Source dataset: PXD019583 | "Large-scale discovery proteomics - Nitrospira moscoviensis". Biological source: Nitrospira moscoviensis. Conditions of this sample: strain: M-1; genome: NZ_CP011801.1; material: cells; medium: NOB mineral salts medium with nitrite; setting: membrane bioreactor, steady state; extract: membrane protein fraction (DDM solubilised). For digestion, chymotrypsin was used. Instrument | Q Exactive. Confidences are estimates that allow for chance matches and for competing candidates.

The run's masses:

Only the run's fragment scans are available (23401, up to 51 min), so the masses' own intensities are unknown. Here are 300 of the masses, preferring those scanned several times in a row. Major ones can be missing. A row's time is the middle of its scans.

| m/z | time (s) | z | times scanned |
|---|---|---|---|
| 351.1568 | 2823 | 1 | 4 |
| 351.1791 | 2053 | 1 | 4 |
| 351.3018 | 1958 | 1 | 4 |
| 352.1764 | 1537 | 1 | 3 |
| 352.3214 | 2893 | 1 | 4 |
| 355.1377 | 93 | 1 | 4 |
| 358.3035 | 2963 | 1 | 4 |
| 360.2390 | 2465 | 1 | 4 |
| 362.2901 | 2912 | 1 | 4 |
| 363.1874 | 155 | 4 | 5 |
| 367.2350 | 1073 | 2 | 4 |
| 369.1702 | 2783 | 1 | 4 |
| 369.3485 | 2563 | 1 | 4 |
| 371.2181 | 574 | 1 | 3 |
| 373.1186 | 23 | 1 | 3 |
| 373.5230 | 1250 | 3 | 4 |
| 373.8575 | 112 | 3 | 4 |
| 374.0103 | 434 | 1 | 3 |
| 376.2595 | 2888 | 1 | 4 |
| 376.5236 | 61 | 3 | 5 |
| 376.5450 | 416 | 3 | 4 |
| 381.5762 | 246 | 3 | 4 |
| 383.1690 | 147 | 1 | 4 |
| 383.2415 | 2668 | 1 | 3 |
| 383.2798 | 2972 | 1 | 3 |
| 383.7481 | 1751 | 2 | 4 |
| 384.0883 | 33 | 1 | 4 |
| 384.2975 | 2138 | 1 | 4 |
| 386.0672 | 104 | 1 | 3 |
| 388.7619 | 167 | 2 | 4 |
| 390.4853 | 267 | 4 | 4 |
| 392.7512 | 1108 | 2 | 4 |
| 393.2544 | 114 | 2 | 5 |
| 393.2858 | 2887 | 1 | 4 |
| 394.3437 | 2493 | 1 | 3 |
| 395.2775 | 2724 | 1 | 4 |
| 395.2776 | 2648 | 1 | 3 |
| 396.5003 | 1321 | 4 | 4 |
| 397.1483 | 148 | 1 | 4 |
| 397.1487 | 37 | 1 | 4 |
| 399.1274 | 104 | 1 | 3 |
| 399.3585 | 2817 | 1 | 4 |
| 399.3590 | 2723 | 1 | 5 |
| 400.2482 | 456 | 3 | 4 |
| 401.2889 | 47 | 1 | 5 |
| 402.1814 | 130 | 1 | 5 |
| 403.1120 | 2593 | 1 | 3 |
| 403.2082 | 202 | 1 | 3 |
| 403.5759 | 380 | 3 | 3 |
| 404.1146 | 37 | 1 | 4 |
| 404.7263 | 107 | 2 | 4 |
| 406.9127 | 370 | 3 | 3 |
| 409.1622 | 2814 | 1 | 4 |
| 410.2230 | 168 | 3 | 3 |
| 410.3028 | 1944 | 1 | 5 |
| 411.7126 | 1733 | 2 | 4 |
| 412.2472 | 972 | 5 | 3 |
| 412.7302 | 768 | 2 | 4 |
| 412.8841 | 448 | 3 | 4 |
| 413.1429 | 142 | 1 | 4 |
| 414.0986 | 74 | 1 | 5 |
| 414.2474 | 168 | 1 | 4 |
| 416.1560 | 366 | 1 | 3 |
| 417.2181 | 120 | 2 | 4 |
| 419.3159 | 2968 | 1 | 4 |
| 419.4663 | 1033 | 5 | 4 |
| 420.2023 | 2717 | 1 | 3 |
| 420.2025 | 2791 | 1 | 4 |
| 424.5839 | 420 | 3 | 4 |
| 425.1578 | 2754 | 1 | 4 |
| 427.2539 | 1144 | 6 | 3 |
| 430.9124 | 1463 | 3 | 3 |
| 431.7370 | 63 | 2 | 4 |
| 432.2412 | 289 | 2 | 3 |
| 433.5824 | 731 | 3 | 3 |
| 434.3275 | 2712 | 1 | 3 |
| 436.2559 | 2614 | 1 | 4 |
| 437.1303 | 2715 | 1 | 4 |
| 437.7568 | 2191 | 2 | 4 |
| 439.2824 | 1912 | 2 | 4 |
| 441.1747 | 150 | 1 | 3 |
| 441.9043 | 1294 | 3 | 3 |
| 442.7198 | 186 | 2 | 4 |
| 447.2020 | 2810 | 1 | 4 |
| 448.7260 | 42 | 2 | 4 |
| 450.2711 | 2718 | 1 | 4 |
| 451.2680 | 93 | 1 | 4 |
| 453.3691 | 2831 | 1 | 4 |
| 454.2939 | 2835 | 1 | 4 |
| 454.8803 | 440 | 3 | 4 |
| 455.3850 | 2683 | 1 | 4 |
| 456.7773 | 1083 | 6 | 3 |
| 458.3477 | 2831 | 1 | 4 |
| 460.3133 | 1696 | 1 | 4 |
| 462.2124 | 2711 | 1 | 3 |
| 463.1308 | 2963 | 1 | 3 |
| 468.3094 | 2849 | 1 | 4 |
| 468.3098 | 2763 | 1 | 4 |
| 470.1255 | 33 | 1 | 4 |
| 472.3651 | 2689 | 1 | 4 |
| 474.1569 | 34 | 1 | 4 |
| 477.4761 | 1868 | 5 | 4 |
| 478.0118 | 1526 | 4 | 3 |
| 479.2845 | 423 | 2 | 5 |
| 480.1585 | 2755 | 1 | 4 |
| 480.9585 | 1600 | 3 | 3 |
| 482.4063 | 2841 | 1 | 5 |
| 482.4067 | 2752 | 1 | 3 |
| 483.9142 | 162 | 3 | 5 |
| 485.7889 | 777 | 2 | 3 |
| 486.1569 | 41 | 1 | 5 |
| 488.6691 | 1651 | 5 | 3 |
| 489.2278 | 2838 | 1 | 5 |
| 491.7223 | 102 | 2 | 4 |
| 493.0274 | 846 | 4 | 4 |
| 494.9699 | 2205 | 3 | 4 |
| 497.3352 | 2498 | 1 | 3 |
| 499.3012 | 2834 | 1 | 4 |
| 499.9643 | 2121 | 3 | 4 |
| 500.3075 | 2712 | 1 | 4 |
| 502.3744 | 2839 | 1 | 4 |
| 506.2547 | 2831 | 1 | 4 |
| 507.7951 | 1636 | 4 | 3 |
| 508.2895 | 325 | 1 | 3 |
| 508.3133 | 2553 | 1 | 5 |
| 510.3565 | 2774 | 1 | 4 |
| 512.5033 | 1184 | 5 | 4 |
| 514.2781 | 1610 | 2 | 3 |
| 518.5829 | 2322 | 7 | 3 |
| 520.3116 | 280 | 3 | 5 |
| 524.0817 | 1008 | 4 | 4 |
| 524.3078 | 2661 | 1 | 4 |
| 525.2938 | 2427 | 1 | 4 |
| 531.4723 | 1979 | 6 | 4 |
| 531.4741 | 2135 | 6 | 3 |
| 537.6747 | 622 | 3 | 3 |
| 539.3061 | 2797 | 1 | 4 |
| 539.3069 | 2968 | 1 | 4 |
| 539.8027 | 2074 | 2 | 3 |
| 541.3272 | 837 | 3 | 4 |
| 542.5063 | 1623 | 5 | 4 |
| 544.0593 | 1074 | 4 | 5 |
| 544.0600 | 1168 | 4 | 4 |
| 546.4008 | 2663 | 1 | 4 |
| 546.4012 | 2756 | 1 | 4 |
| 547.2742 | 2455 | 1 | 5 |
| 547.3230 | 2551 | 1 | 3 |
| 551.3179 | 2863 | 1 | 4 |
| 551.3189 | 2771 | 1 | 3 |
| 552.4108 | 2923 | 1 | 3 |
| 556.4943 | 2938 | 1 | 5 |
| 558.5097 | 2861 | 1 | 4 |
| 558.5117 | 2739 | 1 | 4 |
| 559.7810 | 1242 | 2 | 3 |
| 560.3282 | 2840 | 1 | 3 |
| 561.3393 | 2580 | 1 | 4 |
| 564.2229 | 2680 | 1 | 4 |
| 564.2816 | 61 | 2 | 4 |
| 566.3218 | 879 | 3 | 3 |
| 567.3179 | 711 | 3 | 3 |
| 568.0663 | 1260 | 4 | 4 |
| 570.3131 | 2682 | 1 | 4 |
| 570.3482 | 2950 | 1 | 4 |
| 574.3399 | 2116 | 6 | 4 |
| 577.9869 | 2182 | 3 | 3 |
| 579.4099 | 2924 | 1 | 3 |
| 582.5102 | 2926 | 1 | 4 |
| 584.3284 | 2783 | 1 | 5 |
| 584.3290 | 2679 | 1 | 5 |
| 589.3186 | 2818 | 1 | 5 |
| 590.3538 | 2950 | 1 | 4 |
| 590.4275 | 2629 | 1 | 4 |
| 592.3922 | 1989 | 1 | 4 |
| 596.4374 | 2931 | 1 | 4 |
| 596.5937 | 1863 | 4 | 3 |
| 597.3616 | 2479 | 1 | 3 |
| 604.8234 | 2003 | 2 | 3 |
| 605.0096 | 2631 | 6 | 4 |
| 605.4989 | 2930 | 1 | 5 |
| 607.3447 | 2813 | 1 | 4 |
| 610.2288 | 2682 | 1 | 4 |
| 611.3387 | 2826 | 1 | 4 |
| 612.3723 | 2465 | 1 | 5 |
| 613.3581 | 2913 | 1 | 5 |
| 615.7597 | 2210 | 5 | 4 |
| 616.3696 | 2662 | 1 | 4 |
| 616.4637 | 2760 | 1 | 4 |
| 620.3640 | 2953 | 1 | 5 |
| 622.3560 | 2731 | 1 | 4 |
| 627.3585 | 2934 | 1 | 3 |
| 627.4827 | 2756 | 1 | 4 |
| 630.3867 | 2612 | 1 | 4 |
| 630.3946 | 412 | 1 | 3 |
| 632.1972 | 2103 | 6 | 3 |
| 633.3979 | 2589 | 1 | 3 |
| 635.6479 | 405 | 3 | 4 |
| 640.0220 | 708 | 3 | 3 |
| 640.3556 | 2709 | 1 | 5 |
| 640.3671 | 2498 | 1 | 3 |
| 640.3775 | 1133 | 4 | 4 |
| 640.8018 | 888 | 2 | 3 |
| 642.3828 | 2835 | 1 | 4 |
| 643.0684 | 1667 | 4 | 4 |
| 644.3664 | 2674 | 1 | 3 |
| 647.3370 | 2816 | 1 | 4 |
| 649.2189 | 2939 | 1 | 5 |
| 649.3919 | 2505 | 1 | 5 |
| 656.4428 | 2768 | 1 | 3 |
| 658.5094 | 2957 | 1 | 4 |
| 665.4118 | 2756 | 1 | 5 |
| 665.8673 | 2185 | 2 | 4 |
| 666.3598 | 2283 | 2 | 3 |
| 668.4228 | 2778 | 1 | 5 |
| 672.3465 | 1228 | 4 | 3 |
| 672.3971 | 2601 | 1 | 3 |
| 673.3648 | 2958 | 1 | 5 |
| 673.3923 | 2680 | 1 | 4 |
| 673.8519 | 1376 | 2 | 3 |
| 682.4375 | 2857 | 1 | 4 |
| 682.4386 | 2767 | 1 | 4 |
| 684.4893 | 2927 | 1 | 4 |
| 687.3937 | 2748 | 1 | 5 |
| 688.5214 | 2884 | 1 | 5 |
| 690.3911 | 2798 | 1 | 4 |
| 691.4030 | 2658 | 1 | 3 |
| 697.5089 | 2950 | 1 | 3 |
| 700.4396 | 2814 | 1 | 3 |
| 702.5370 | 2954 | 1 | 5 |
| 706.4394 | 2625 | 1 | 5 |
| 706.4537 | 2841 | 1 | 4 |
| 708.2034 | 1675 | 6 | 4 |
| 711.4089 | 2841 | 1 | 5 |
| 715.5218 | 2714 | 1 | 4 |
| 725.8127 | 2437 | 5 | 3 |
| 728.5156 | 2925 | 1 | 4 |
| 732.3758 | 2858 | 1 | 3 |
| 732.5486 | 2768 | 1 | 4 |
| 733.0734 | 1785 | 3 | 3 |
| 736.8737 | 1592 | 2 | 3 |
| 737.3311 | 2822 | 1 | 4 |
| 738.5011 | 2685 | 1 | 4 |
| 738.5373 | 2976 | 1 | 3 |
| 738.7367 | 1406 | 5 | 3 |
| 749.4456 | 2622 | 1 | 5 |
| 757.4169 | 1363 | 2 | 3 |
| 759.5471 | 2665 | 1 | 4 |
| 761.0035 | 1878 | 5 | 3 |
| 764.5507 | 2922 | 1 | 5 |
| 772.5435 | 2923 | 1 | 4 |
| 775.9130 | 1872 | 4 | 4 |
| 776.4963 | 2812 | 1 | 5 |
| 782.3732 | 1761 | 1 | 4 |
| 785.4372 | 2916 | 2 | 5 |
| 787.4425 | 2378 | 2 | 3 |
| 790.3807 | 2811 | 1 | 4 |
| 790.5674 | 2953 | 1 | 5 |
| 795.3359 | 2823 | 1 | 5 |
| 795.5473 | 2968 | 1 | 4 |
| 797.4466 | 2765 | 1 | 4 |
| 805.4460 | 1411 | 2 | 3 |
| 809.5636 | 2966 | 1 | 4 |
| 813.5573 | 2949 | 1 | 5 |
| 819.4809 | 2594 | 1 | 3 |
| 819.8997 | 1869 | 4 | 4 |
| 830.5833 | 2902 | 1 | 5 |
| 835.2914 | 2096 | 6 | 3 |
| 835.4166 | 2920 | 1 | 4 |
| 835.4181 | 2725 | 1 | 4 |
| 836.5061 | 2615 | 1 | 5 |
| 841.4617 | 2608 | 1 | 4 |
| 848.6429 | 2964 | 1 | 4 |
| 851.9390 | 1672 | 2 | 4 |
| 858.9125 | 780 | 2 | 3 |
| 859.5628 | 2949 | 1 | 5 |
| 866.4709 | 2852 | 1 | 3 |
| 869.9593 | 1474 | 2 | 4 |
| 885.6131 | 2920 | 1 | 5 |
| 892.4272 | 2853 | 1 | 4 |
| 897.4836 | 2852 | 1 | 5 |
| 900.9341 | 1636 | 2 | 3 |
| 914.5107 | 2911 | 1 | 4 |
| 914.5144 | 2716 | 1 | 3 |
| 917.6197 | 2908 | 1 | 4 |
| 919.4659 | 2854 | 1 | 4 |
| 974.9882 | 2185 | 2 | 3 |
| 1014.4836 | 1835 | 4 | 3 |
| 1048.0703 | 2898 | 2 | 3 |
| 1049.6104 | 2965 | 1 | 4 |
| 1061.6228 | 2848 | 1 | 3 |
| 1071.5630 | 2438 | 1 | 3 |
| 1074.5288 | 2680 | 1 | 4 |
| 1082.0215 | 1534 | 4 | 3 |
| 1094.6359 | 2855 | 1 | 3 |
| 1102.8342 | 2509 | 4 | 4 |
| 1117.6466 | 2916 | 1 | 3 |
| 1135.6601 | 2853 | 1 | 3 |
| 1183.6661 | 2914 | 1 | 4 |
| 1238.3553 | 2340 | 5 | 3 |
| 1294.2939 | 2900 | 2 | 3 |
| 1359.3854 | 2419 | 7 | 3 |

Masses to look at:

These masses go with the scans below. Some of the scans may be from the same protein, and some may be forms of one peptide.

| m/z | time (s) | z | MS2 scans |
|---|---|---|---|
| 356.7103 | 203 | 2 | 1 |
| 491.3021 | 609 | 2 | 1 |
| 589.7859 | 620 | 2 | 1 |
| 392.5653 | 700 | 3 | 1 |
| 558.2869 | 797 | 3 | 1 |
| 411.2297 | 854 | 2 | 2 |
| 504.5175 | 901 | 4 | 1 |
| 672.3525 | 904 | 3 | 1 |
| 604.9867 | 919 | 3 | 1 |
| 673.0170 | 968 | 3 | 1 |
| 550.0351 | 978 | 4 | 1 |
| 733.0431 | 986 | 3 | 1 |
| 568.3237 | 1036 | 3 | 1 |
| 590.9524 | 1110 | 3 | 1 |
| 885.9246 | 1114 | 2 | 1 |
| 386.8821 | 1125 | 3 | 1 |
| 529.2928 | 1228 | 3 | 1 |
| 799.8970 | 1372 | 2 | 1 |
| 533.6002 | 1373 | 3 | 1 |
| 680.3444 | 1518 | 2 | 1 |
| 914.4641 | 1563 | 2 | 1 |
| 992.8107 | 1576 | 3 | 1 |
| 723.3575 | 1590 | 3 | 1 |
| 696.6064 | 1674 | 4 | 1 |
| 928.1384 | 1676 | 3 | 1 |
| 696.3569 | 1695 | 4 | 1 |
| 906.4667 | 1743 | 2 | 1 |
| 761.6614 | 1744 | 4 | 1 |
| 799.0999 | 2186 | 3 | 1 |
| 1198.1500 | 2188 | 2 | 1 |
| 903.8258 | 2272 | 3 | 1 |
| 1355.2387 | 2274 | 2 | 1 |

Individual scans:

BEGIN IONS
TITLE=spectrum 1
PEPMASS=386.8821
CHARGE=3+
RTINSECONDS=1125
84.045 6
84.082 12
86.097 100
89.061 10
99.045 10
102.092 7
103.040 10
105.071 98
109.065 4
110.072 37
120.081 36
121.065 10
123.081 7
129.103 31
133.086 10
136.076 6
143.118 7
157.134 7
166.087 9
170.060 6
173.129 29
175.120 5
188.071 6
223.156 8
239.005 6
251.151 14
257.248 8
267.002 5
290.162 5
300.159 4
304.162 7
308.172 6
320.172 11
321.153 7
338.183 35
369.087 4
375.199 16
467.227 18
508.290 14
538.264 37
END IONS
Labelled peaks:
- 84.045: E-18 immonium
- 86.097: L/I immonium
- 110.072: H immonium
- 136.076: Y immonium
- 173.129: a_2
- 223.156: internal-IH-28
- 251.151: internal-IH
- 308.172: internal-HIG
- 320.172: b_3-18
- 321.153: y_2-17
- 338.183: b_3
- 467.227: y_3
- 508.290: b_5
- 538.264: y_4
Best hit: SIHIGIAERY
How sure: 90%
Source protein: Plastocyanin-like domain-containing protein (NITMOv2_3660, A0A0K2GHG0)

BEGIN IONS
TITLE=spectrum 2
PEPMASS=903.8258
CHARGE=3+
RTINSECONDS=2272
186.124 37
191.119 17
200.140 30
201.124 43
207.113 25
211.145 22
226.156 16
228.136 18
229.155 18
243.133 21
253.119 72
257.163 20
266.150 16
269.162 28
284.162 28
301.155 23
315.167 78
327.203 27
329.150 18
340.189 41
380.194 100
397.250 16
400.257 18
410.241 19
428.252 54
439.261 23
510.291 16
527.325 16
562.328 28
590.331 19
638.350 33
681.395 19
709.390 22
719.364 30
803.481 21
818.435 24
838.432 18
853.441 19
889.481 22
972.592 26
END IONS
Labelled peaks:
- 201.124: b_2
- 253.119: y_2
- 257.163: internal-AGK
- 315.167: b_3
- 327.203: internal-VNI
- 340.189: internal-PIE
- 380.194: internal-PPGQ
- 400.257: a_4
- 410.241: b_4-18
- 428.252: b_4
- 510.291: b_5-17
- 527.325: b_5
- 590.331: internal-PPGQPI
- 638.350: y_6
- 681.395: b_7-18
- 709.390: y_7
- 838.432: y_8
- 853.441: b_9-17
Best hit: TVNIVTAGNPPGQPIEVALEAGKTVSF
How sure: 90%
Source protein: Plastocyanin-like domain-containing protein (NITMOv2_3660, A0A0K2GHG0)

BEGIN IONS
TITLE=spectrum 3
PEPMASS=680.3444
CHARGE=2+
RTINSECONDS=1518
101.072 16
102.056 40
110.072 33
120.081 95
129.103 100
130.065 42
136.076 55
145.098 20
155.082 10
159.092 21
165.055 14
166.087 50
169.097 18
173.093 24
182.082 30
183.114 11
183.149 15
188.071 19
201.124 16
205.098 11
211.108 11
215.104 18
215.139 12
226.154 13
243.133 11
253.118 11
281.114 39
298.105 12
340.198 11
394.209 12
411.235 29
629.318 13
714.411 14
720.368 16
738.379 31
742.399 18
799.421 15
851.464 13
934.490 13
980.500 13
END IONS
Labelled peaks:
- 102.056: E immonium
- 120.081: F immonium
- 166.087: y_1
- 281.114: y_2
- 340.198: b_3
- 394.209: b_4-17
- 411.235: b_4
- 720.368: b_7-18
- 738.379: b_7
- 851.464: b_8
- 980.500: b_9
Best hit: NPKAPETIEVDF
How sure: 99%
Source protein: Plastocyanin-like domain-containing protein (NITMOv2_3660, A0A0K2GHG0)

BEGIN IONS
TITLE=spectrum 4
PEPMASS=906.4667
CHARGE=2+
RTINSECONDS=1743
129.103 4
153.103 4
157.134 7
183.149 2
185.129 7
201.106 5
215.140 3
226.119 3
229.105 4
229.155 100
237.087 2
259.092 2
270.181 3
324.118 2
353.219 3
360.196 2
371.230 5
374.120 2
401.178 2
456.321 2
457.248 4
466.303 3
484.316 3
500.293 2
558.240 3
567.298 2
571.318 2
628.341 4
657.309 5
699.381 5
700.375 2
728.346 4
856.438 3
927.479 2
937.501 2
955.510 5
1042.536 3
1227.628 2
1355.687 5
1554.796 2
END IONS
Labelled peaks:
- 157.134: a_2
- 185.129: b_2
- 226.119: internal-QP
- 229.155: y_2
- 259.092: internal-EE
- 360.196: y_3
- 374.120: internal-EED
- 457.248: y_4
- 558.240: b_5
- 657.309: b_6
- 728.346: b_7
- 856.438: b_8
- 937.501: b_9-18
- 955.510: b_9
- 1042.536: b_10
- 1227.628: b_13
- 1355.687: b_14
Best hit: ALEEDVAKVSGGAQPMPL
How sure: 99%
Source protein: Plastocyanin-like domain-containing protein (NITMOv2_3660, A0A0K2GHG0)

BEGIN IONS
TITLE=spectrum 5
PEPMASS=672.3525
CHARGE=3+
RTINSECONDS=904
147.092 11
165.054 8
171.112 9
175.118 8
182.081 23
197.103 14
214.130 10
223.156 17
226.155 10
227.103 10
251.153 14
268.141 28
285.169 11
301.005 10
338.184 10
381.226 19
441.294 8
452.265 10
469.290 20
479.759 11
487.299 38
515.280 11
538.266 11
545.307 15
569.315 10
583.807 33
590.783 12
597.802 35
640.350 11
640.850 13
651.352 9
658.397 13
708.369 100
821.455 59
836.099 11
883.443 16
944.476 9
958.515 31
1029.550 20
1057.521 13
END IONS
Labelled peaks:
- 171.112: internal-IG
- 182.081: y_1
- 223.156: internal-IH-28
- 251.153: internal-IH
- 338.184: y_2
- 479.759: y_8^2
- 538.266: y_4
- 597.802: b_11^2
- 651.352: y_5
- 708.369: y_6
- 821.455: y_7
- 958.515: y_8
- 1029.550: a_10
- 1057.521: b_10
Best hit: ASDANRKNSIHIGIAERY
How sure: 90%
Source protein: Plastocyanin-like domain-containing protein (NITMOv2_3660, A0A0K2GHG0)

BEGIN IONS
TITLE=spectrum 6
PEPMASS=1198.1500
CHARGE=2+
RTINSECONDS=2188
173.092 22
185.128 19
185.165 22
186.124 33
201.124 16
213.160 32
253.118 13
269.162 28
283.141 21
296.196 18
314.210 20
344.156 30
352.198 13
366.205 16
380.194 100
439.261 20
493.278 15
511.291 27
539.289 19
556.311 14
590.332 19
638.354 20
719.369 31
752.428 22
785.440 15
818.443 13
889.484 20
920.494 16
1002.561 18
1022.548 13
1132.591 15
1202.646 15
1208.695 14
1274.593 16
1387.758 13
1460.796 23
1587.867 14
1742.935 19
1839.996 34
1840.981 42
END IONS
Against scan 2, this peptide measures about 314.17 Da lighter. Shared peaks include that scan's y_2 and y_6. Shifted by that mass: scan 2's b_5 to 213.160 (b_2 here).
Labelled peaks:
- 185.165: a_2
- 213.160: b_2
- 253.118: y_2
- 283.141: internal-PGQ
- 296.196: b_3-18
- 314.210: b_3
- 344.156: internal-TAGN
- 380.194: internal-PPGQ
- 493.278: internal-PGQPI
- 539.289: b_6-17
- 556.311: b_6
- 590.332: internal-PPGQPI
- 638.354: y_6
- 920.494: y_18^2
- 1022.548: y_10
- 1132.591: y_23-18^2
- 1460.796: y_14
- 1742.935: y_17
- 1839.996: y_18
Best hit: IVTAGNPPGQPIEVALEAGKTVSF
How sure: 90%
Source protein: Plastocyanin-like domain-containing protein (NITMOv2_3660, A0A0K2GHG0)

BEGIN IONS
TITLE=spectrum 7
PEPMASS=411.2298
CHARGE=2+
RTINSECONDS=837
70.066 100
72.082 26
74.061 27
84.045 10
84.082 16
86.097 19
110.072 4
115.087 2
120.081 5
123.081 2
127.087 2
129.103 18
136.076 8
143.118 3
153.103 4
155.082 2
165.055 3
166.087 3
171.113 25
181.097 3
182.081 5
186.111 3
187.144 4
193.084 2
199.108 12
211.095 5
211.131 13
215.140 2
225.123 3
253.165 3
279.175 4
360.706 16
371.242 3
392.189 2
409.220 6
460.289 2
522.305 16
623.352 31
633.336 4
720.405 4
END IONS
Labelled peaks:
- 70.066: P immonium
- 74.061: a_1
- 86.097: L/I immonium
- 136.076: Y immonium
- 171.113: a_2
- 181.097: b_2-18
- 182.081: y_1
- 187.144: internal-TL-28
- 199.108: b_2
- 215.140: internal-TL
- 360.706: y_6^2
- 371.242: internal-TLR
- 392.189: y_3-17
- 409.220: y_3
- 522.305: y_4
- 623.352: y_5
- 720.405: y_6
Best hit: TPTLRAY
How sure: 95%
Source protein: Plastocyanin-like domain-containing protein (NITMOv2_3660, A0A0K2GHG0)

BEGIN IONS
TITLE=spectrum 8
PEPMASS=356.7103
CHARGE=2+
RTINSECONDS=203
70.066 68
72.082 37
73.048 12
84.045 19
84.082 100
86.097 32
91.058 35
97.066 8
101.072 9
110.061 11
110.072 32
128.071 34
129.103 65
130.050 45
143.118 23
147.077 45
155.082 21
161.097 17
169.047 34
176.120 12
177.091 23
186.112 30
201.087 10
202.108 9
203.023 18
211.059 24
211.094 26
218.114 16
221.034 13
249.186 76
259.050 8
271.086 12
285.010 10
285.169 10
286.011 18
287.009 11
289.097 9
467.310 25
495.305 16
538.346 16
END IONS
Labelled peaks:
- 70.066: P immonium
- 84.045: Q-17 immonium
- 86.097: L/I immonium
- 101.072: Q immonium
- 130.050: y_1-17
- 147.077: y_1
- 201.087: y_2-17
- 218.114: y_2
- 285.169: b_3
- 467.310: a_5
- 495.305: b_5
Best hit: RAGPIAQ
How sure: 70%
Close rivals: APRGLAQ, 20%
Source protein: Plastocyanin-like domain-containing protein (NITMOv2_3660, A0A0K2GHG0), if the peptide is right

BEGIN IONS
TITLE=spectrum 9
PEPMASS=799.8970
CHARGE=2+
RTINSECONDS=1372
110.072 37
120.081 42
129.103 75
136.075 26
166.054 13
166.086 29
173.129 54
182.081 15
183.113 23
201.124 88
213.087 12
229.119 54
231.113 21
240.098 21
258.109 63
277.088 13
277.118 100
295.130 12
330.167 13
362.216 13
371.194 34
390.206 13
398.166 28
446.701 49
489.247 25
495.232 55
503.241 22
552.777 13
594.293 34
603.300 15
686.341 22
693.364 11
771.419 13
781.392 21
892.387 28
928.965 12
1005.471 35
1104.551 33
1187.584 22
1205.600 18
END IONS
Labelled peaks:
- 110.072: H immonium
- 120.081: F immonium
- 166.086: y_1
- 173.129: internal-VT-28
- 183.113: internal-VT-18
- 201.124: internal-VT
- 229.119: internal-DI
- 277.118: y_2-18
- 295.130: y_2
- 330.167: internal-TVE
- 398.166: internal-PAND
- 446.701: b_8^2
- 495.232: b_4
- 503.241: b_9^2
- 552.777: b_10^2
- 594.293: b_11-18^2
- 603.300: b_11^2
- 892.387: b_8
- 1005.471: b_9
- 1104.551: b_10
- 1187.584: b_11-18
- 1205.600: b_11
Best hit: KNDHPANDIVTVEF
How sure: 99%
Source protein: Plastocyanin-like domain-containing protein (NITMOv2_3660, A0A0K2GHG0)

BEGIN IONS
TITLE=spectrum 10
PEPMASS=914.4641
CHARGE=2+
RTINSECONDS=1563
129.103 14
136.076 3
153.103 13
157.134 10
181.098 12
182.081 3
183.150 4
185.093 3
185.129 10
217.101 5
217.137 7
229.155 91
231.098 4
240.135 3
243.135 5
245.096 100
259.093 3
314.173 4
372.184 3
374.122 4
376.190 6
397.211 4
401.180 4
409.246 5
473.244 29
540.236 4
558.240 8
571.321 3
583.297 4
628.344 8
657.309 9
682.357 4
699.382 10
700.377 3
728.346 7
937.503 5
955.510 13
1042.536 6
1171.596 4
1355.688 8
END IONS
Relative to scan 4, this peptide measures about 15.99 Da heavier. Recurring here: that scan's b_2, b_5, b_6, b_7, b_9, b_10, b_14 and y_2. Shifted by that mass: that scan's y_3 to 376.190, y_4 to 473.244.
Labelled peaks:
- 157.134: a_2
- 185.129: b_2
- 217.101: internal-PM(+15.99)-28
- 229.155: y_2
- 231.098: internal-EE-28
- 243.135: internal-LE
- 245.096: internal-PM(+15.99)
- 259.093: internal-EE
- 314.173: b_3
- 374.122: internal-EED
- 376.190: y_3
- 409.246: y_4-64
- 473.244: y_4
- 540.236: b_5-18
- 558.240: b_5
- 657.309: b_6
- 728.346: b_7
- 937.503: b_9-18
- 955.510: b_9
- 1042.536: b_10
- 1355.688: b_14
Best hit: ALEEDVAKVSGGAQPM(+15.99)PL
How sure: 99%
Source protein: Plastocyanin-like domain-containing protein (NITMOv2_3660, A0A0K2GHG0)

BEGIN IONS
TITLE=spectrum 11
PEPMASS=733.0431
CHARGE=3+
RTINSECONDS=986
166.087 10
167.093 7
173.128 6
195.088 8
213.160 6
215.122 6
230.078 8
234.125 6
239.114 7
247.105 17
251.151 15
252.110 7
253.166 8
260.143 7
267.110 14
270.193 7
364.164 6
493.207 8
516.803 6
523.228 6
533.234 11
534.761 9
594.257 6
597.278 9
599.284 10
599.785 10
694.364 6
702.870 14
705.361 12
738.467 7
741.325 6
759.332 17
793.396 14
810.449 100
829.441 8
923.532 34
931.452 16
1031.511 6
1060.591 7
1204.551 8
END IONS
Labelled peaks:
- 167.093: internal-GH-28
- 195.088: internal-GH
- 230.078: y_2-17
- 239.114: internal-HT
- 247.105: y_2
- 251.151: internal-IH
- 252.110: internal-GHG
- 253.166: b_2-17
- 270.193: b_2
- 523.228: y_5-17
- 597.278: y_6
- 702.870: b_13^2
- 793.396: y_8
- 810.449: b_8
- 829.441: b_16^2
- 923.532: b_9
- 1060.591: b_10
Best hit: IRSGPIADIHTNEPVGHGVNN
How sure: 90%
Source protein: Plastocyanin-like domain-containing protein (NITMOv2_3660, A0A0K2GHG0)

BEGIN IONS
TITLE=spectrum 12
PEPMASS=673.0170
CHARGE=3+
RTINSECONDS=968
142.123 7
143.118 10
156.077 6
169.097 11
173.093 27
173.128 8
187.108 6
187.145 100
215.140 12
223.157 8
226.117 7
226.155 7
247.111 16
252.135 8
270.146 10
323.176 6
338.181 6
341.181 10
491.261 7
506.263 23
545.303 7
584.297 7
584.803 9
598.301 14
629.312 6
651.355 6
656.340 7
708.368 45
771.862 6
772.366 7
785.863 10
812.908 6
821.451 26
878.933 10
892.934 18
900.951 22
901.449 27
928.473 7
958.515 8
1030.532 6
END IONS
Labelled peaks:
- 338.181: y_2
- 598.301: b_11^2
- 651.355: y_5
- 708.368: y_6
- 821.451: y_7
- 958.515: y_8
Best hit: ASDANRKN(+0.98)SIHIGIAERY at M+1
How sure: 45%
Close rivals: ASDAN(+0.98)RKNSIHIGIAERY at M+1, 45%
Source protein: Plastocyanin-like domain-containing protein (NITMOv2_3660, A0A0K2GHG0)

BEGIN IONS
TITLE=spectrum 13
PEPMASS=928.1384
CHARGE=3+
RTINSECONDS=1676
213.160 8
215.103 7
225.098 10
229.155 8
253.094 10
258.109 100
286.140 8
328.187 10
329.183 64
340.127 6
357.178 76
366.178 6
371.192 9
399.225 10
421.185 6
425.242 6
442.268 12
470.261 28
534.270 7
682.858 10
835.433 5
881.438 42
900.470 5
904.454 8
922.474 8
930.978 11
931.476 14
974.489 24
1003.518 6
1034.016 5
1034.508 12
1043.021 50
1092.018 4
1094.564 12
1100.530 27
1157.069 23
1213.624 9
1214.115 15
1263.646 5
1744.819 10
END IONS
Labelled peaks:
- 213.160: internal-VI
- 215.103: internal-DV
- 225.098: internal-HS
- 253.094: internal-DH
- 258.109: b_3
- 286.140: internal-ADV
- 328.187: internal-DVI
- 329.183: a_4
- 340.127: internal-DHS
- 357.178: b_4
- 366.178: internal-IDH
- 399.225: internal-ADVI
- 442.268: a_5
- 470.261: b_5
- 534.270: internal-YRDV
- 682.858: y_11^2
- 835.433: b_8
- 881.438: y_15^2
- 904.454: b_9-18
- 922.474: b_9
- 930.978: y_16^2
- 931.476: y_16^2 M+1
- 974.489: y_17^2
- 1003.518: b_10-18
- 1034.016: y_18-18^2
- 1034.508: y_18-17^2
- 1043.021: y_18^2
- 1092.018: y_19-17^2
- 1094.564: y_9
- 1100.530: y_19^2
- 1157.069: y_20^2
- 1213.624: y_21^2
Best hit: AADVIIDHSVPGNENRPNYRDVALF
How sure: 90%
Source protein: Plastocyanin-like domain-containing protein (NITMOv2_3660, A0A0K2GHG0)

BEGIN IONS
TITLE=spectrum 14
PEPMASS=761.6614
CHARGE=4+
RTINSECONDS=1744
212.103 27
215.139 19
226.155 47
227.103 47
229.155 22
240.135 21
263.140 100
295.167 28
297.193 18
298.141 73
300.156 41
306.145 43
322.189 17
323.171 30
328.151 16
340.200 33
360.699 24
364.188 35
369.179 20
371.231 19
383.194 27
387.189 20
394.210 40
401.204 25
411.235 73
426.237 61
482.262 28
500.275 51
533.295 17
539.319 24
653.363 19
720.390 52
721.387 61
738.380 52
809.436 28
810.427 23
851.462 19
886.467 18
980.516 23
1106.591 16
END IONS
Relative to scan 3, this peptide measures about 1683.94 Da heavier. Recurring here: that scan's b_3, b_4, b_7, b_8 and b_9.
Labelled peaks:
- 212.103: b_2
- 295.167: y_2
- 297.193: internal-PKA
- 298.141: internal-APE
- 322.189: b_3-18
- 323.171: b_3-17
- 328.151: internal-PET
- 340.200: b_3
- 360.699: y_6^2
- 394.210: b_4-17
- 411.235: b_4
- 426.237: b_8^2
- 539.319: internal-PEAKI
- 720.390: y_6
- 738.380: b_7
- 851.462: b_8
- 980.516: b_9
Best hit: NPKAPETIEVDFERKIQITNPEAKIY
How sure: 90%
Source protein: Plastocyanin-like domain-containing protein (NITMOv2_3660, A0A0K2GHG0)

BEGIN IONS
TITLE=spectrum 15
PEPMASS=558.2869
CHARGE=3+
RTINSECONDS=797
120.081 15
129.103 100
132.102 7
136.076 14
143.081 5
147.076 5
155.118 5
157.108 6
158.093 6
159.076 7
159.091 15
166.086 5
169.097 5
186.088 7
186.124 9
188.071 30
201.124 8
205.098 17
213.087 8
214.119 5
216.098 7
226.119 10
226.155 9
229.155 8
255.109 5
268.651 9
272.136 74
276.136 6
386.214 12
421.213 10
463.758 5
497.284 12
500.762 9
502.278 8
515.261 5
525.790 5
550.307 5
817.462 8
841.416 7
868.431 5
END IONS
Labelled peaks:
- 159.091: W immonium
- 205.098: y_1
- 255.109: b_2-17
- 272.136: b_2
- 276.136: y_2
- 421.213: b_8^2
- 497.284: b_4
- 841.416: b_8
Best hit: RDPKTGADLSNKNAW
How sure: 90%
Source protein: Plastocyanin-like domain-containing protein (NITMOv2_3660, A0A0K2GHG0)

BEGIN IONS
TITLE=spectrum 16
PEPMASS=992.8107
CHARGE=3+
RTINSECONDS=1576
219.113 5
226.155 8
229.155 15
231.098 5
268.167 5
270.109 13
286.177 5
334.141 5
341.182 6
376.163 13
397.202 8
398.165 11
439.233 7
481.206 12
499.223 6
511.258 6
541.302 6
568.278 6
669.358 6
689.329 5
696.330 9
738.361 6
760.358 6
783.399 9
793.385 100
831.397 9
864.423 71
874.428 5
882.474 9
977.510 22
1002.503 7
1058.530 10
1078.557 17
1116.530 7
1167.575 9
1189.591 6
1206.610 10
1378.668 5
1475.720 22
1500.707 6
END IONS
Labelled peaks:
- 219.113: b_2
- 226.155: internal-PK
- 268.167: internal-TIA-18
- 270.109: internal-PGD
- 286.177: internal-TIA
- 334.141: b_3
- 341.182: internal-DPK
- 397.202: y_7^2
- 398.165: internal-PGDQ
- 439.233: y_3
- 541.302: internal-PKDSL
- 568.278: y_4
- 696.330: y_6
- 738.361: y_14^2
- 793.385: y_7
- 864.423: y_8
- 874.428: b_8
- 977.510: y_9
- 1002.503: b_10
- 1078.557: y_10
- 1116.530: b_11
- 1189.591: y_11-17
- 1206.610: y_11
- 1378.668: y_13
- 1475.720: y_14
- 1500.707: b_15
Best hit: AFDPKDSLGANVGNNPGDQTIAPGAERTY at M+1
How sure: 95%
Source protein: Plastocyanin-like domain-containing protein (NITMOv2_3660, A0A0K2GHG0)

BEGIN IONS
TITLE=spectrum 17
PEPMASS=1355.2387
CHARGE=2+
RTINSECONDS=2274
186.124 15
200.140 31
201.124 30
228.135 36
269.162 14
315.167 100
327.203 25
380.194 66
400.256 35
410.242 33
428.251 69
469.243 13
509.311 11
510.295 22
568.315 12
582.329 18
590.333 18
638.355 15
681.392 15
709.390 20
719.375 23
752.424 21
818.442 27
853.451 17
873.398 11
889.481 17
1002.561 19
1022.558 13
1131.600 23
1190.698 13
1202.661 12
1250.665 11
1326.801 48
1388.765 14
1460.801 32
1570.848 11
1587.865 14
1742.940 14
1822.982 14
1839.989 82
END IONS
Same neutral mass as scan 2, in a different charge state and at about the same time. The peaks in common include scan 2's b_2, b_3, b_4, y_6 and y_7.
Labelled peaks:
- 186.124: internal-GK
- 200.140: internal-NI-28
- 201.124: b_2
- 228.135: internal-NI
- 315.167: b_3
- 327.203: internal-VNI
- 380.194: internal-PPGQ
- 400.256: a_4
- 410.242: b_4-18
- 428.251: b_4
- 509.311: b_5-18
- 510.295: b_5-17
- 590.333: internal-PPGQPI
- 638.355: y_6
- 681.392: b_7-18
- 709.390: y_7
- 853.451: b_9-17
- 1022.558: y_10
- 1250.665: y_12
- 1460.801: y_14
- 1742.940: y_17
- 1839.989: y_18
Best hit: TVNIVTAGNPPGQPIEVALEAGKTVSF
How sure: 90%
Source protein: Plastocyanin-like domain-containing protein (NITMOv2_3660, A0A0K2GHG0)

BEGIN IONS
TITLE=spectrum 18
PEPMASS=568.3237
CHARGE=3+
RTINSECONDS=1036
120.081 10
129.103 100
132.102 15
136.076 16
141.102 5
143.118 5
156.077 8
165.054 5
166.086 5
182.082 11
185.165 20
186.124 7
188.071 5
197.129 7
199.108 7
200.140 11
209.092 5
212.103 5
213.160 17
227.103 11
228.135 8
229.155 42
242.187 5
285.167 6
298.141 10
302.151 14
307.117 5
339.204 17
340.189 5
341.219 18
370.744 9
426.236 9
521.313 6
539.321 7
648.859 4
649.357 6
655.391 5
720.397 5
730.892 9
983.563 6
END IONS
Labelled peaks:
- 136.076: Y immonium
- 182.082: y_1
- 655.391: b_5
- 720.397: y_6
- 983.563: b_8
Best hit: ERKIQITNPEAKIY
How sure: 60%
Close rivals: other, 40%
Source protein: Plastocyanin-like domain-containing protein (NITMOv2_3660, A0A0K2GHG0), if the peptide is right

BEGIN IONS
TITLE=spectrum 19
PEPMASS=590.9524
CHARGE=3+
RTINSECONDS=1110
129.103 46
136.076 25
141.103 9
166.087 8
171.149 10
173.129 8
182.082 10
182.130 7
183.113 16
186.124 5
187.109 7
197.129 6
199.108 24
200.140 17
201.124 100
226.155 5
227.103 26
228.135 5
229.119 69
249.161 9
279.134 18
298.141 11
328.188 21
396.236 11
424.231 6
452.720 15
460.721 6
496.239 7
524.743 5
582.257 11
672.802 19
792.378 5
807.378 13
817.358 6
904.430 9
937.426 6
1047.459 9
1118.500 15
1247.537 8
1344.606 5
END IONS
Labelled peaks:
- 136.076: Y immonium
- 182.082: y_1
- 197.129: internal-VP
- 199.108: internal-PE-28
- 201.124: a_2
- 227.103: internal-PE
- 229.119: b_2
- 298.141: internal-PEA
- 328.188: b_3
- 672.802: y_13^2
- 1047.459: y_10
- 1118.500: y_11
- 1247.537: y_12
- 1344.606: y_13
Best hit: DLVVPEAGGSRHQAGDY
How sure: 90%
Source protein: Plastocyanin-like domain-containing protein (NITMOv2_3660, A0A0K2GHG0)

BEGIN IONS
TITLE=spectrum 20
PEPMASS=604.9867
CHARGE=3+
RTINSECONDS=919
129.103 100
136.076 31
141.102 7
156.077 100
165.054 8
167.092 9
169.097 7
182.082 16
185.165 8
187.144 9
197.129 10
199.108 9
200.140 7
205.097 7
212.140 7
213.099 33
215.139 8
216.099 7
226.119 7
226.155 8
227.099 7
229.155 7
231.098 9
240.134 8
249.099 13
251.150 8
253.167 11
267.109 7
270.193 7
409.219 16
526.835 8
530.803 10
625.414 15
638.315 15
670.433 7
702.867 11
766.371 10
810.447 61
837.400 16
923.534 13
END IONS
Relative to scan 11, the neutral mass is about 384.17 Da lighter. Recurring here: scan 11's b_2, b_8, b_9 and b_13^2. Shifted by that mass: that scan's y_8 to 409.219 (y_4 here).
Labelled peaks:
- 156.077: y_1
- 213.099: y_2
- 253.167: b_2-17
- 270.193: b_2
- 409.219: y_4
- 530.803: b_10^2
- 702.867: b_13^2
- 810.447: b_8
- 923.534: b_9
Best hit: IRSGPIADIHTNEPVGH
How sure: 90%
Source protein: Plastocyanin-like domain-containing protein (NITMOv2_3660, A0A0K2GHG0)

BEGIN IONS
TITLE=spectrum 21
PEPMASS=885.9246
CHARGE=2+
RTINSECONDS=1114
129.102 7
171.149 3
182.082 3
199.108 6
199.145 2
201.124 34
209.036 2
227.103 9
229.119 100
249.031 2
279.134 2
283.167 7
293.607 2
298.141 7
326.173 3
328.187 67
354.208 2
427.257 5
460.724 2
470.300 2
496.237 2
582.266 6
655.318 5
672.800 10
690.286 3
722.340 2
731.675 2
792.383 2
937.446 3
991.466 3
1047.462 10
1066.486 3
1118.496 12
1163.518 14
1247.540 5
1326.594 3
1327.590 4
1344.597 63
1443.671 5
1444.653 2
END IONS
Same neutral mass as scan 19, at another charge and at about the same time. Shared peaks include scan 19's b_2, b_3, y_1, y_10, y_11, y_12, y_13 and y_13^2.
Labelled peaks:
- 171.149: internal-VV-28
- 182.082: y_1
- 199.108: internal-PE-28
- 199.145: internal-VV
- 201.124: a_2
- 227.103: internal-PE
- 229.119: b_2
- 298.141: internal-PEA
- 326.173: internal-VPE
- 328.187: b_3
- 427.257: b_4
- 672.800: y_13^2
- 690.286: y_6
- 722.340: y_14^2
- 1047.462: y_10
- 1118.496: y_11
- 1247.540: y_12
- 1326.594: y_13-18
- 1327.590: y_13-18 M+1
- 1344.597: y_13
- 1443.671: y_14
Best hit: DLVVPEAGGSRHQAGDY
How sure: 99%
Source protein: Plastocyanin-like domain-containing protein (NITMOv2_3660, A0A0K2GHG0)

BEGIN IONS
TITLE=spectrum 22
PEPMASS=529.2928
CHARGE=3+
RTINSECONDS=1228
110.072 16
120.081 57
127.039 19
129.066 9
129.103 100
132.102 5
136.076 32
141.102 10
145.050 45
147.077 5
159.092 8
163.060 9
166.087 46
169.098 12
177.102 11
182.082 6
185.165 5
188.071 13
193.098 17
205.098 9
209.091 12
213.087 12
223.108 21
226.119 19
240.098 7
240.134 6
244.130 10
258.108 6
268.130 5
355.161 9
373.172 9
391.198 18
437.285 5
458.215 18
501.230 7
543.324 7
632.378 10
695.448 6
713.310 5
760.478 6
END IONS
Labelled peaks:
- 120.081: F immonium
- 166.087: y_1
- 205.098: y_2-18
- 223.108: y_2
- 226.119: b_2-18
- 244.130: b_2
- 355.161: b_3-18
- 373.172: b_3
- 391.198: y_4
- 437.285: y_8^2
- 501.230: b_4
- 543.324: y_10^2
- 632.378: y_6
- 695.448: internal-PDLKKL
- 713.310: b_6
- 760.478: y_7
Best hit: DKEQPDLKKLPAGF
How sure: 99%
Source protein: Plastocyanin-like domain-containing protein (NITMOv2_3660, A0A0K2GHG0)

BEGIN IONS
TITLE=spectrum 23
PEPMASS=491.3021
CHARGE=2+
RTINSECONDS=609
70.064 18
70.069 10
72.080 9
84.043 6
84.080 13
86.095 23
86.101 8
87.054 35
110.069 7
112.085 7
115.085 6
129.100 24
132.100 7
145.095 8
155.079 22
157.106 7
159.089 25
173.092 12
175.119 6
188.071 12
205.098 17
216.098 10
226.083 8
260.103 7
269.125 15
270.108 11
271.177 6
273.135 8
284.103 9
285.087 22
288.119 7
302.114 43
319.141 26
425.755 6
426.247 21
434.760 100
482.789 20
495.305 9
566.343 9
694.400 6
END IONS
Labelled peaks:
- 70.064: P immonium
- 84.043: Q-17 immonium
- 86.095: L/I immonium
- 132.100: y_1
- 271.177: y_2-17
- 425.755: b_8^2
- 482.789: prec-17^2
- 495.305: b_5
- 566.343: b_6
- 694.400: b_7
Best hit: RAGPIAQRL
How sure: 99%
Source protein: Plastocyanin-like domain-containing protein (NITMOv2_3660, A0A0K2GHG0)

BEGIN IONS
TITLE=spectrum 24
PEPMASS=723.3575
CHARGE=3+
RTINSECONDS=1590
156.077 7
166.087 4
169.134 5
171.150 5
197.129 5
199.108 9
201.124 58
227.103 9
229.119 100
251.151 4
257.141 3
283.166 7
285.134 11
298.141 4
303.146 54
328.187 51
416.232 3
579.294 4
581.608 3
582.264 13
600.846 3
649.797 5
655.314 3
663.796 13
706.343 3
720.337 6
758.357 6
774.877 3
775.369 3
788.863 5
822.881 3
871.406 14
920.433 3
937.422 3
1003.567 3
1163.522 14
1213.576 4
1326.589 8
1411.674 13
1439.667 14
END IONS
Compared with scan 19, this peptide measures about 397.22 Da heavier. The peaks in common include scan 19's b_2 and b_3. Shifted by that mass, divided by the ion's charge: scan 19's y_1 to 579.294 (y_4 here), y_13^2 to 871.406 (y_16^2 here).
Labelled peaks:
- 166.087: y_1
- 169.134: internal-VP-28
- 197.129: internal-VP
- 199.108: internal-PE-28
- 201.124: a_2
- 227.103: internal-PE
- 229.119: b_2
- 251.151: internal-IH
- 285.134: y_2-18
- 298.141: internal-PEA
- 303.146: y_2
- 328.187: b_3
- 416.232: y_3
- 579.294: y_4
- 758.357: y_14^2
- 822.881: y_15^2
- 871.406: y_16^2
Best hit: DLVVPEAGGSRHQAGDYIHF
How sure: 90%
Source protein: Plastocyanin-like domain-containing protein (NITMOv2_3660, A0A0K2GHG0)

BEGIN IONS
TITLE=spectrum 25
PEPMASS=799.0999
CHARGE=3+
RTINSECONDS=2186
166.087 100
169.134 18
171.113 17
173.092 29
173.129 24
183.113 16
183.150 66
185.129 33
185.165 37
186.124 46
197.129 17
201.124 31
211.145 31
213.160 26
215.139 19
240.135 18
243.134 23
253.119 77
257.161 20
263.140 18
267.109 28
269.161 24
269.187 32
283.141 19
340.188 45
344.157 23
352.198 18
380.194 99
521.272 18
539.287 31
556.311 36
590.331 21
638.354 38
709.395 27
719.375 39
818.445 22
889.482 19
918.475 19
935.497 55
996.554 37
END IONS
Same neutral mass as scan 6, in a different charge state and at about the same time. Recurring here: scan 6's b_2, b_6, y_2 and y_6.
Labelled peaks:
- 166.087: y_1
- 185.165: a_2
- 213.160: b_2
- 253.119: y_2
- 257.161: internal-AGK
- 283.141: internal-PGQ
- 340.188: internal-PIE
- 344.157: internal-TAGN
- 380.194: internal-PPGQ
- 539.287: b_6-17
- 556.311: b_6
- 590.331: internal-PPGQPI
- 638.354: y_6
- 709.395: y_7
- 918.475: b_10-17
- 935.497: b_10
Best hit: IVTAGNPPGQPIEVALEAGKTVSF
How sure: 90%
Source protein: Plastocyanin-like domain-containing protein (NITMOv2_3660, A0A0K2GHG0)

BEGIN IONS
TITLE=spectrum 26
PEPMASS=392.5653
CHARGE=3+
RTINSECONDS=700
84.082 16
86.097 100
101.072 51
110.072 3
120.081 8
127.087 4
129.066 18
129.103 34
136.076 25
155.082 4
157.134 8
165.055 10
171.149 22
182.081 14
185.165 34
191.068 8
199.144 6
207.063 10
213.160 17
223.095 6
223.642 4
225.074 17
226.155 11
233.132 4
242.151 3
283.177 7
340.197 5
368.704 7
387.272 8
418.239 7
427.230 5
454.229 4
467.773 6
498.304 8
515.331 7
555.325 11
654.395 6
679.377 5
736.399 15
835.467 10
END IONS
Labelled peaks:
- 84.082: K-17 immonium
- 86.097: L/I immonium
- 101.072: a_2
- 127.087: internal-GP-28
- 129.066: b_2
- 136.076: Y immonium
- 155.082: internal-GP
- 171.149: internal-VV-28
- 182.081: y_1
- 185.165: internal-IV-28
- 199.144: internal-VV
- 213.160: internal-IV
- 226.155: internal-PK
- 242.151: b_3
- 283.177: internal-GPK
- 340.197: y_6^2
- 368.704: y_7^2
- 418.239: y_8^2
- 454.229: y_4
- 467.773: y_9^2
- 498.304: internal-PKGSK
- 679.377: y_6
- 736.399: y_7
- 835.467: y_8
Best hit: GAIVVGPKGSKY
How sure: 99%
Source protein: Plastocyanin-like domain-containing protein (NITMOv2_3660, A0A0K2GHG0)

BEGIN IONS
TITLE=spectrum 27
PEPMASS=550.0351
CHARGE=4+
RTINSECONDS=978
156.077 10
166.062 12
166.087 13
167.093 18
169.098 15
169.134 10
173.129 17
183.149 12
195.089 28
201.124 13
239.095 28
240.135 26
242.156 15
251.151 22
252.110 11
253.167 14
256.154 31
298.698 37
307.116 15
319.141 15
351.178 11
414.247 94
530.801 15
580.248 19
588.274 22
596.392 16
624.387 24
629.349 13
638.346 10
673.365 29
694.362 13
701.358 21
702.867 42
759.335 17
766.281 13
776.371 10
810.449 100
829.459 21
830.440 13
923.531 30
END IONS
Same neutral mass as scan 11, in a different charge state and at about the same time. Shared peaks include that scan's b_8, b_9 and b_13^2.
Labelled peaks:
- 167.093: internal-GH-28
- 195.089: internal-GH
- 251.151: internal-IH
- 252.110: internal-GHG
- 253.167: b_2-17
- 256.154: b_5^2
- 351.178: internal-VGHG
- 414.247: b_4
- 530.801: b_10^2
- 580.248: y_6-17
- 596.392: a_6
- 624.387: b_6
- 638.346: b_12^2
- 702.867: b_13^2
- 776.371: y_8-17
- 810.449: b_8
- 923.531: b_9
Best hit: IRSGPIADIHTNEPVGHGVNN
How sure: 90%
Source protein: Plastocyanin-like domain-containing protein (NITMOv2_3660, A0A0K2GHG0)

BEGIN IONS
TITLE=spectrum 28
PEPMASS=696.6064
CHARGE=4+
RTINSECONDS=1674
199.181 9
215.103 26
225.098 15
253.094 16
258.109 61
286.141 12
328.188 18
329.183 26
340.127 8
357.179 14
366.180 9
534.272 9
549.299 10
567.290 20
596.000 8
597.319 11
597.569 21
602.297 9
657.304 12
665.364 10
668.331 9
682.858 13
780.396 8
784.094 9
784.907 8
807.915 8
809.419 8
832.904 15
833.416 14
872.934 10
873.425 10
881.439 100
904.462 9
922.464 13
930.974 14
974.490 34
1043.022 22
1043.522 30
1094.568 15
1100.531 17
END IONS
Labelled peaks:
- 215.103: internal-DV
- 225.098: internal-HS
- 253.094: internal-DH
- 258.109: b_3
- 286.141: internal-ADV
- 328.188: internal-DVI
- 329.183: a_4
- 340.127: internal-DHS
- 357.179: b_4
- 366.180: internal-IDH
- 534.272: internal-YRDV
- 682.858: y_11^2
- 809.419: y_21^3
- 832.904: y_14^2
- 872.934: y_15-17^2
- 881.439: y_15^2
- 904.462: y_24^3
- 922.464: b_9
- 930.974: y_16^2
- 974.490: y_17^2
- 1043.022: y_18^2
- 1043.522: y_18^2 M+1
- 1094.568: y_9
- 1100.531: y_19^2
Best hit: AADVIIDHSVPGNENRPNYRDVALF at M+1
How sure: 90%
Source protein: Plastocyanin-like domain-containing protein (NITMOv2_3660, A0A0K2GHG0)

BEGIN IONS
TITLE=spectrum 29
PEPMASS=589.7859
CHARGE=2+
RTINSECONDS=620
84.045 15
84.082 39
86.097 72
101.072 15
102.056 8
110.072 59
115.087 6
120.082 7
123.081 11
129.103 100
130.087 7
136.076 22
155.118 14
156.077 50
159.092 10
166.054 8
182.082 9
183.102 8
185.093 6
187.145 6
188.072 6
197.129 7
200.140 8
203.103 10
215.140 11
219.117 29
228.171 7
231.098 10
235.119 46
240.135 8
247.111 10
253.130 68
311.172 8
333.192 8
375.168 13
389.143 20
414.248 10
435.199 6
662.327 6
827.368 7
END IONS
Labelled peaks:
- 84.045: Q-17 immonium
- 101.072: Q immonium
- 110.072: H immonium
- 156.077: y_1
- 219.117: a_2
- 235.119: y_2-18
- 247.111: b_2
- 253.130: y_2
- 311.172: b_3-64
- 375.168: b_3
- 662.327: b_6-64
- 827.368: b_7
Best hit: M(+15.99)VQVHDTVPH
How sure: 99%
Source protein: Plastocyanin-like domain-containing protein (NITMOv2_3660, A0A0K2GHG0)

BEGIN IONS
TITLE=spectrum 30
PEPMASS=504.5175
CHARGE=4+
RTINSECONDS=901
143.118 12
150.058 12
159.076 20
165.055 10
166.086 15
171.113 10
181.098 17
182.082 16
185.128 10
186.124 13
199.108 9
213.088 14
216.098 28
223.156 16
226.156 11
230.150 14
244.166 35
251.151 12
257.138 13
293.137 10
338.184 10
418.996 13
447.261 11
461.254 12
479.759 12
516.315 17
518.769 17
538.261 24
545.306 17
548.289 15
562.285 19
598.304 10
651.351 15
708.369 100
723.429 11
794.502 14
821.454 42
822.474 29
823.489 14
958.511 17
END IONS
The same neutral mass as scan 5, at another charge and at about the same time. The peaks in common include that scan's y_1, y_2, y_4, y_5, y_6, y_7, y_8 and y_8^2.
Labelled peaks:
- 159.076: b_2
- 182.082: y_1
- 338.184: y_2
- 479.759: y_8^2
- 538.261: y_4
- 651.351: y_5
- 708.369: y_6
- 821.454: y_7
- 958.511: y_8
Best hit: ASDANRKNSIHIGIAERY
How sure: 90%
Source protein: Plastocyanin-like domain-containing protein (NITMOv2_3660, A0A0K2GHG0)

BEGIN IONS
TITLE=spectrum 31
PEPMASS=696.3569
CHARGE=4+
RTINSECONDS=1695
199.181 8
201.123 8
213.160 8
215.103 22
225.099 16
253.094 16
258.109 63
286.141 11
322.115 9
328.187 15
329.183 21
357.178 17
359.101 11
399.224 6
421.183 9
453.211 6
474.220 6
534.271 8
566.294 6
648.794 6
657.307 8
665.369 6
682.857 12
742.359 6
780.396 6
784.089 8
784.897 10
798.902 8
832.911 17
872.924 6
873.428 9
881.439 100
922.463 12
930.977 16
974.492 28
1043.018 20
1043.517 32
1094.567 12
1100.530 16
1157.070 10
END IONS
The same neutral mass as scan 13, in a different charge state and at about the same time. Recurring here: that scan's y_9, y_11^2, y_15^2, y_16^2, y_17^2, y_18^2, y_19^2 and y_20^2.
Labelled peaks:
- 213.160: internal-VI
- 215.103: internal-DV
- 225.099: internal-HS
- 253.094: internal-DH
- 258.109: b_3
- 286.141: internal-ADV
- 328.187: internal-DVI
- 329.183: a_4
- 357.178: b_4
- 399.224: internal-ADVI
- 453.211: internal-IDHS
- 534.271: internal-YRDV
- 682.857: y_11^2
- 832.911: y_14^2
- 872.924: y_15-17^2
- 873.428: y_15-17^2 M+1
- 881.439: y_15^2
- 922.463: b_9
- 930.977: y_16^2
- 974.492: y_17^2
- 1043.018: y_18^2
- 1043.517: y_18^2 M+1
- 1094.567: y_9
- 1100.530: y_19^2
- 1157.070: y_20^2
Best hit: AADVIIDHSVPGNENRPNYRDVALF
How sure: 90%
Source protein: Plastocyanin-like domain-containing protein (NITMOv2_3660, A0A0K2GHG0)

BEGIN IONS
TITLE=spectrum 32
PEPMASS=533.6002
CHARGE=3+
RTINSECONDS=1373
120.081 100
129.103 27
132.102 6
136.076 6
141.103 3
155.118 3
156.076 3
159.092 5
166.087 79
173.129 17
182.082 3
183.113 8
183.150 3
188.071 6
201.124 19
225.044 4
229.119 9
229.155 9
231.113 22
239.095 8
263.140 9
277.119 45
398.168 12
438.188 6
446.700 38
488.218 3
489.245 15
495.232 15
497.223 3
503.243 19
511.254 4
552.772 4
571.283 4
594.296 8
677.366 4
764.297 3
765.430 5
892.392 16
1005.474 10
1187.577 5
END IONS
The same neutral mass as scan 9, at another charge and at about the same time. The peaks in common include that scan's b_4, b_8, b_8^2, b_9, b_9^2, b_10^2 and y_1.
Labelled peaks:
- 120.081: F immonium
- 166.087: y_1
- 173.129: internal-VT-28
- 183.113: internal-VT-18
- 201.124: internal-VT
- 229.119: internal-DI
- 277.119: y_2-18
- 398.168: internal-PAND
- 438.188: b_8-17^2
- 446.700: b_8^2
- 495.232: b_4
- 503.243: b_9^2
- 511.254: internal-PANDI
- 552.772: b_10^2
- 594.296: b_11-18^2
- 892.392: b_8
- 1005.474: b_9
- 1187.577: b_11-18
Best hit: KNDHPANDIVTVEF
How sure: 90%
Source protein: Plastocyanin-like domain-containing protein (NITMOv2_3660, A0A0K2GHG0)

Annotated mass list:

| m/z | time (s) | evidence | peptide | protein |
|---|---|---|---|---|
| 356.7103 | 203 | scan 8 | RAGPIAQ (uncertain) | Plastocyanin-like domain-containing protein (A0A0K2GHG0), if the peptide is right |
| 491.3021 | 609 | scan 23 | RAGPIAQRL | Plastocyanin-like domain-containing protein (A0A0K2GHG0) |
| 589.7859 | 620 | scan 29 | M(+15.99)VQVHDTVPH | Plastocyanin-like domain-containing protein (A0A0K2GHG0) |
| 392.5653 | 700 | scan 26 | GAIVVGPKGSKY | Plastocyanin-like domain-containing protein (A0A0K2GHG0) |
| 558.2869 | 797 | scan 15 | RDPKTGADLSNKNAW | Plastocyanin-like domain-containing protein (A0A0K2GHG0) |
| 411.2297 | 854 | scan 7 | TPTLRAY | Plastocyanin-like domain-containing protein (A0A0K2GHG0) |
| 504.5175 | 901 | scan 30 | ASDANRKNSIHIGIAERY | Plastocyanin-like domain-containing protein (A0A0K2GHG0) |
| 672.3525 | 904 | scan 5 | ASDANRKNSIHIGIAERY | Plastocyanin-like domain-containing protein (A0A0K2GHG0) |
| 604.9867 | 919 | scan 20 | IRSGPIADIHTNEPVGH | Plastocyanin-like domain-containing protein (A0A0K2GHG0) |
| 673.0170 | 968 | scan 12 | ASDANRKN(+0.98)SIHIGIAERY at M+1 (uncertain) | Plastocyanin-like domain-containing protein (A0A0K2GHG0) |
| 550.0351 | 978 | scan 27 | IRSGPIADIHTNEPVGHGVNN | Plastocyanin-like domain-containing protein (A0A0K2GHG0) |
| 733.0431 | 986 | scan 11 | IRSGPIADIHTNEPVGHGVNN | Plastocyanin-like domain-containing protein (A0A0K2GHG0) |
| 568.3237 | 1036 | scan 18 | ERKIQITNPEAKIY (uncertain) | Plastocyanin-like domain-containing protein (A0A0K2GHG0), if the peptide is right |
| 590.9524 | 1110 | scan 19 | DLVVPEAGGSRHQAGDY | Plastocyanin-like domain-containing protein (A0A0K2GHG0) |
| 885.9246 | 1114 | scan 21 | DLVVPEAGGSRHQAGDY | Plastocyanin-like domain-containing protein (A0A0K2GHG0) |
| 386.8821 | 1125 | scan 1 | SIHIGIAERY | Plastocyanin-like domain-containing protein (A0A0K2GHG0) |
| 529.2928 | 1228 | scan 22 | DKEQPDLKKLPAGF | Plastocyanin-like domain-containing protein (A0A0K2GHG0) |
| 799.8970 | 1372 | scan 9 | KNDHPANDIVTVEF | Plastocyanin-like domain-containing protein (A0A0K2GHG0) |
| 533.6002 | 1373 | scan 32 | KNDHPANDIVTVEF | Plastocyanin-like domain-containing protein (A0A0K2GHG0) |
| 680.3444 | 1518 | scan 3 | NPKAPETIEVDF | Plastocyanin-like domain-containing protein (A0A0K2GHG0) |
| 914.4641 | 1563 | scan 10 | ALEEDVAKVSGGAQPM(+15.99)PL | Plastocyanin-like domain-containing protein (A0A0K2GHG0) |
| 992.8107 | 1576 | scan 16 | AFDPKDSLGANVGNNPGDQTIAPGAERTY at M+1 | Plastocyanin-like domain-containing protein (A0A0K2GHG0) |
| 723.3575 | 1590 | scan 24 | DLVVPEAGGSRHQAGDYIHF | Plastocyanin-like domain-containing protein (A0A0K2GHG0) |
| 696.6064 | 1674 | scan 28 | AADVIIDHSVPGNENRPNYRDVALF at M+1 | Plastocyanin-like domain-containing protein (A0A0K2GHG0) |
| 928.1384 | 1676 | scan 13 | AADVIIDHSVPGNENRPNYRDVALF | Plastocyanin-like domain-containing protein (A0A0K2GHG0) |
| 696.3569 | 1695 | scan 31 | AADVIIDHSVPGNENRPNYRDVALF | Plastocyanin-like domain-containing protein (A0A0K2GHG0) |
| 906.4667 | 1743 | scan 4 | ALEEDVAKVSGGAQPMPL | Plastocyanin-like domain-containing protein (A0A0K2GHG0) |
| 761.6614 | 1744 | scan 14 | NPKAPETIEVDFERKIQITNPEAKIY | Plastocyanin-like domain-containing protein (A0A0K2GHG0) |
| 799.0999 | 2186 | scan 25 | IVTAGNPPGQPIEVALEAGKTVSF | Plastocyanin-like domain-containing protein (A0A0K2GHG0) |
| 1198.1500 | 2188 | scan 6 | IVTAGNPPGQPIEVALEAGKTVSF | Plastocyanin-like domain-containing protein (A0A0K2GHG0) |
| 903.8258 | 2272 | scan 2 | TVNIVTAGNPPGQPIEVALEAGKTVSF | Plastocyanin-like domain-containing protein (A0A0K2GHG0) |
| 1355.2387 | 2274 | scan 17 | TVNIVTAGNPPGQPIEVALEAGKTVSF | Plastocyanin-like domain-containing protein (A0A0K2GHG0) |

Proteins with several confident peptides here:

- Scans 1, 2, 3, 4, 5, 6, 7, 9, 10, 11, 12, 13, 14, 15, 16, 17, 19, 20, 21, 22, 23, 24, 25, 26, 27, 28, 29, 30, 31 and 32: 20 peptides of Plastocyanin-like domain-containing protein (NITMOv2_3660, A0A0K2GHG0). These scans cover residues 917-930, 982-1002, 1008-1044, 1072-1080, 1100-1106, 1139-1176, 1195-1208, 1243-1286, 1317-1345 and 1376-1427 of its 1614 residues. Scans 8 and 18 may belong here too.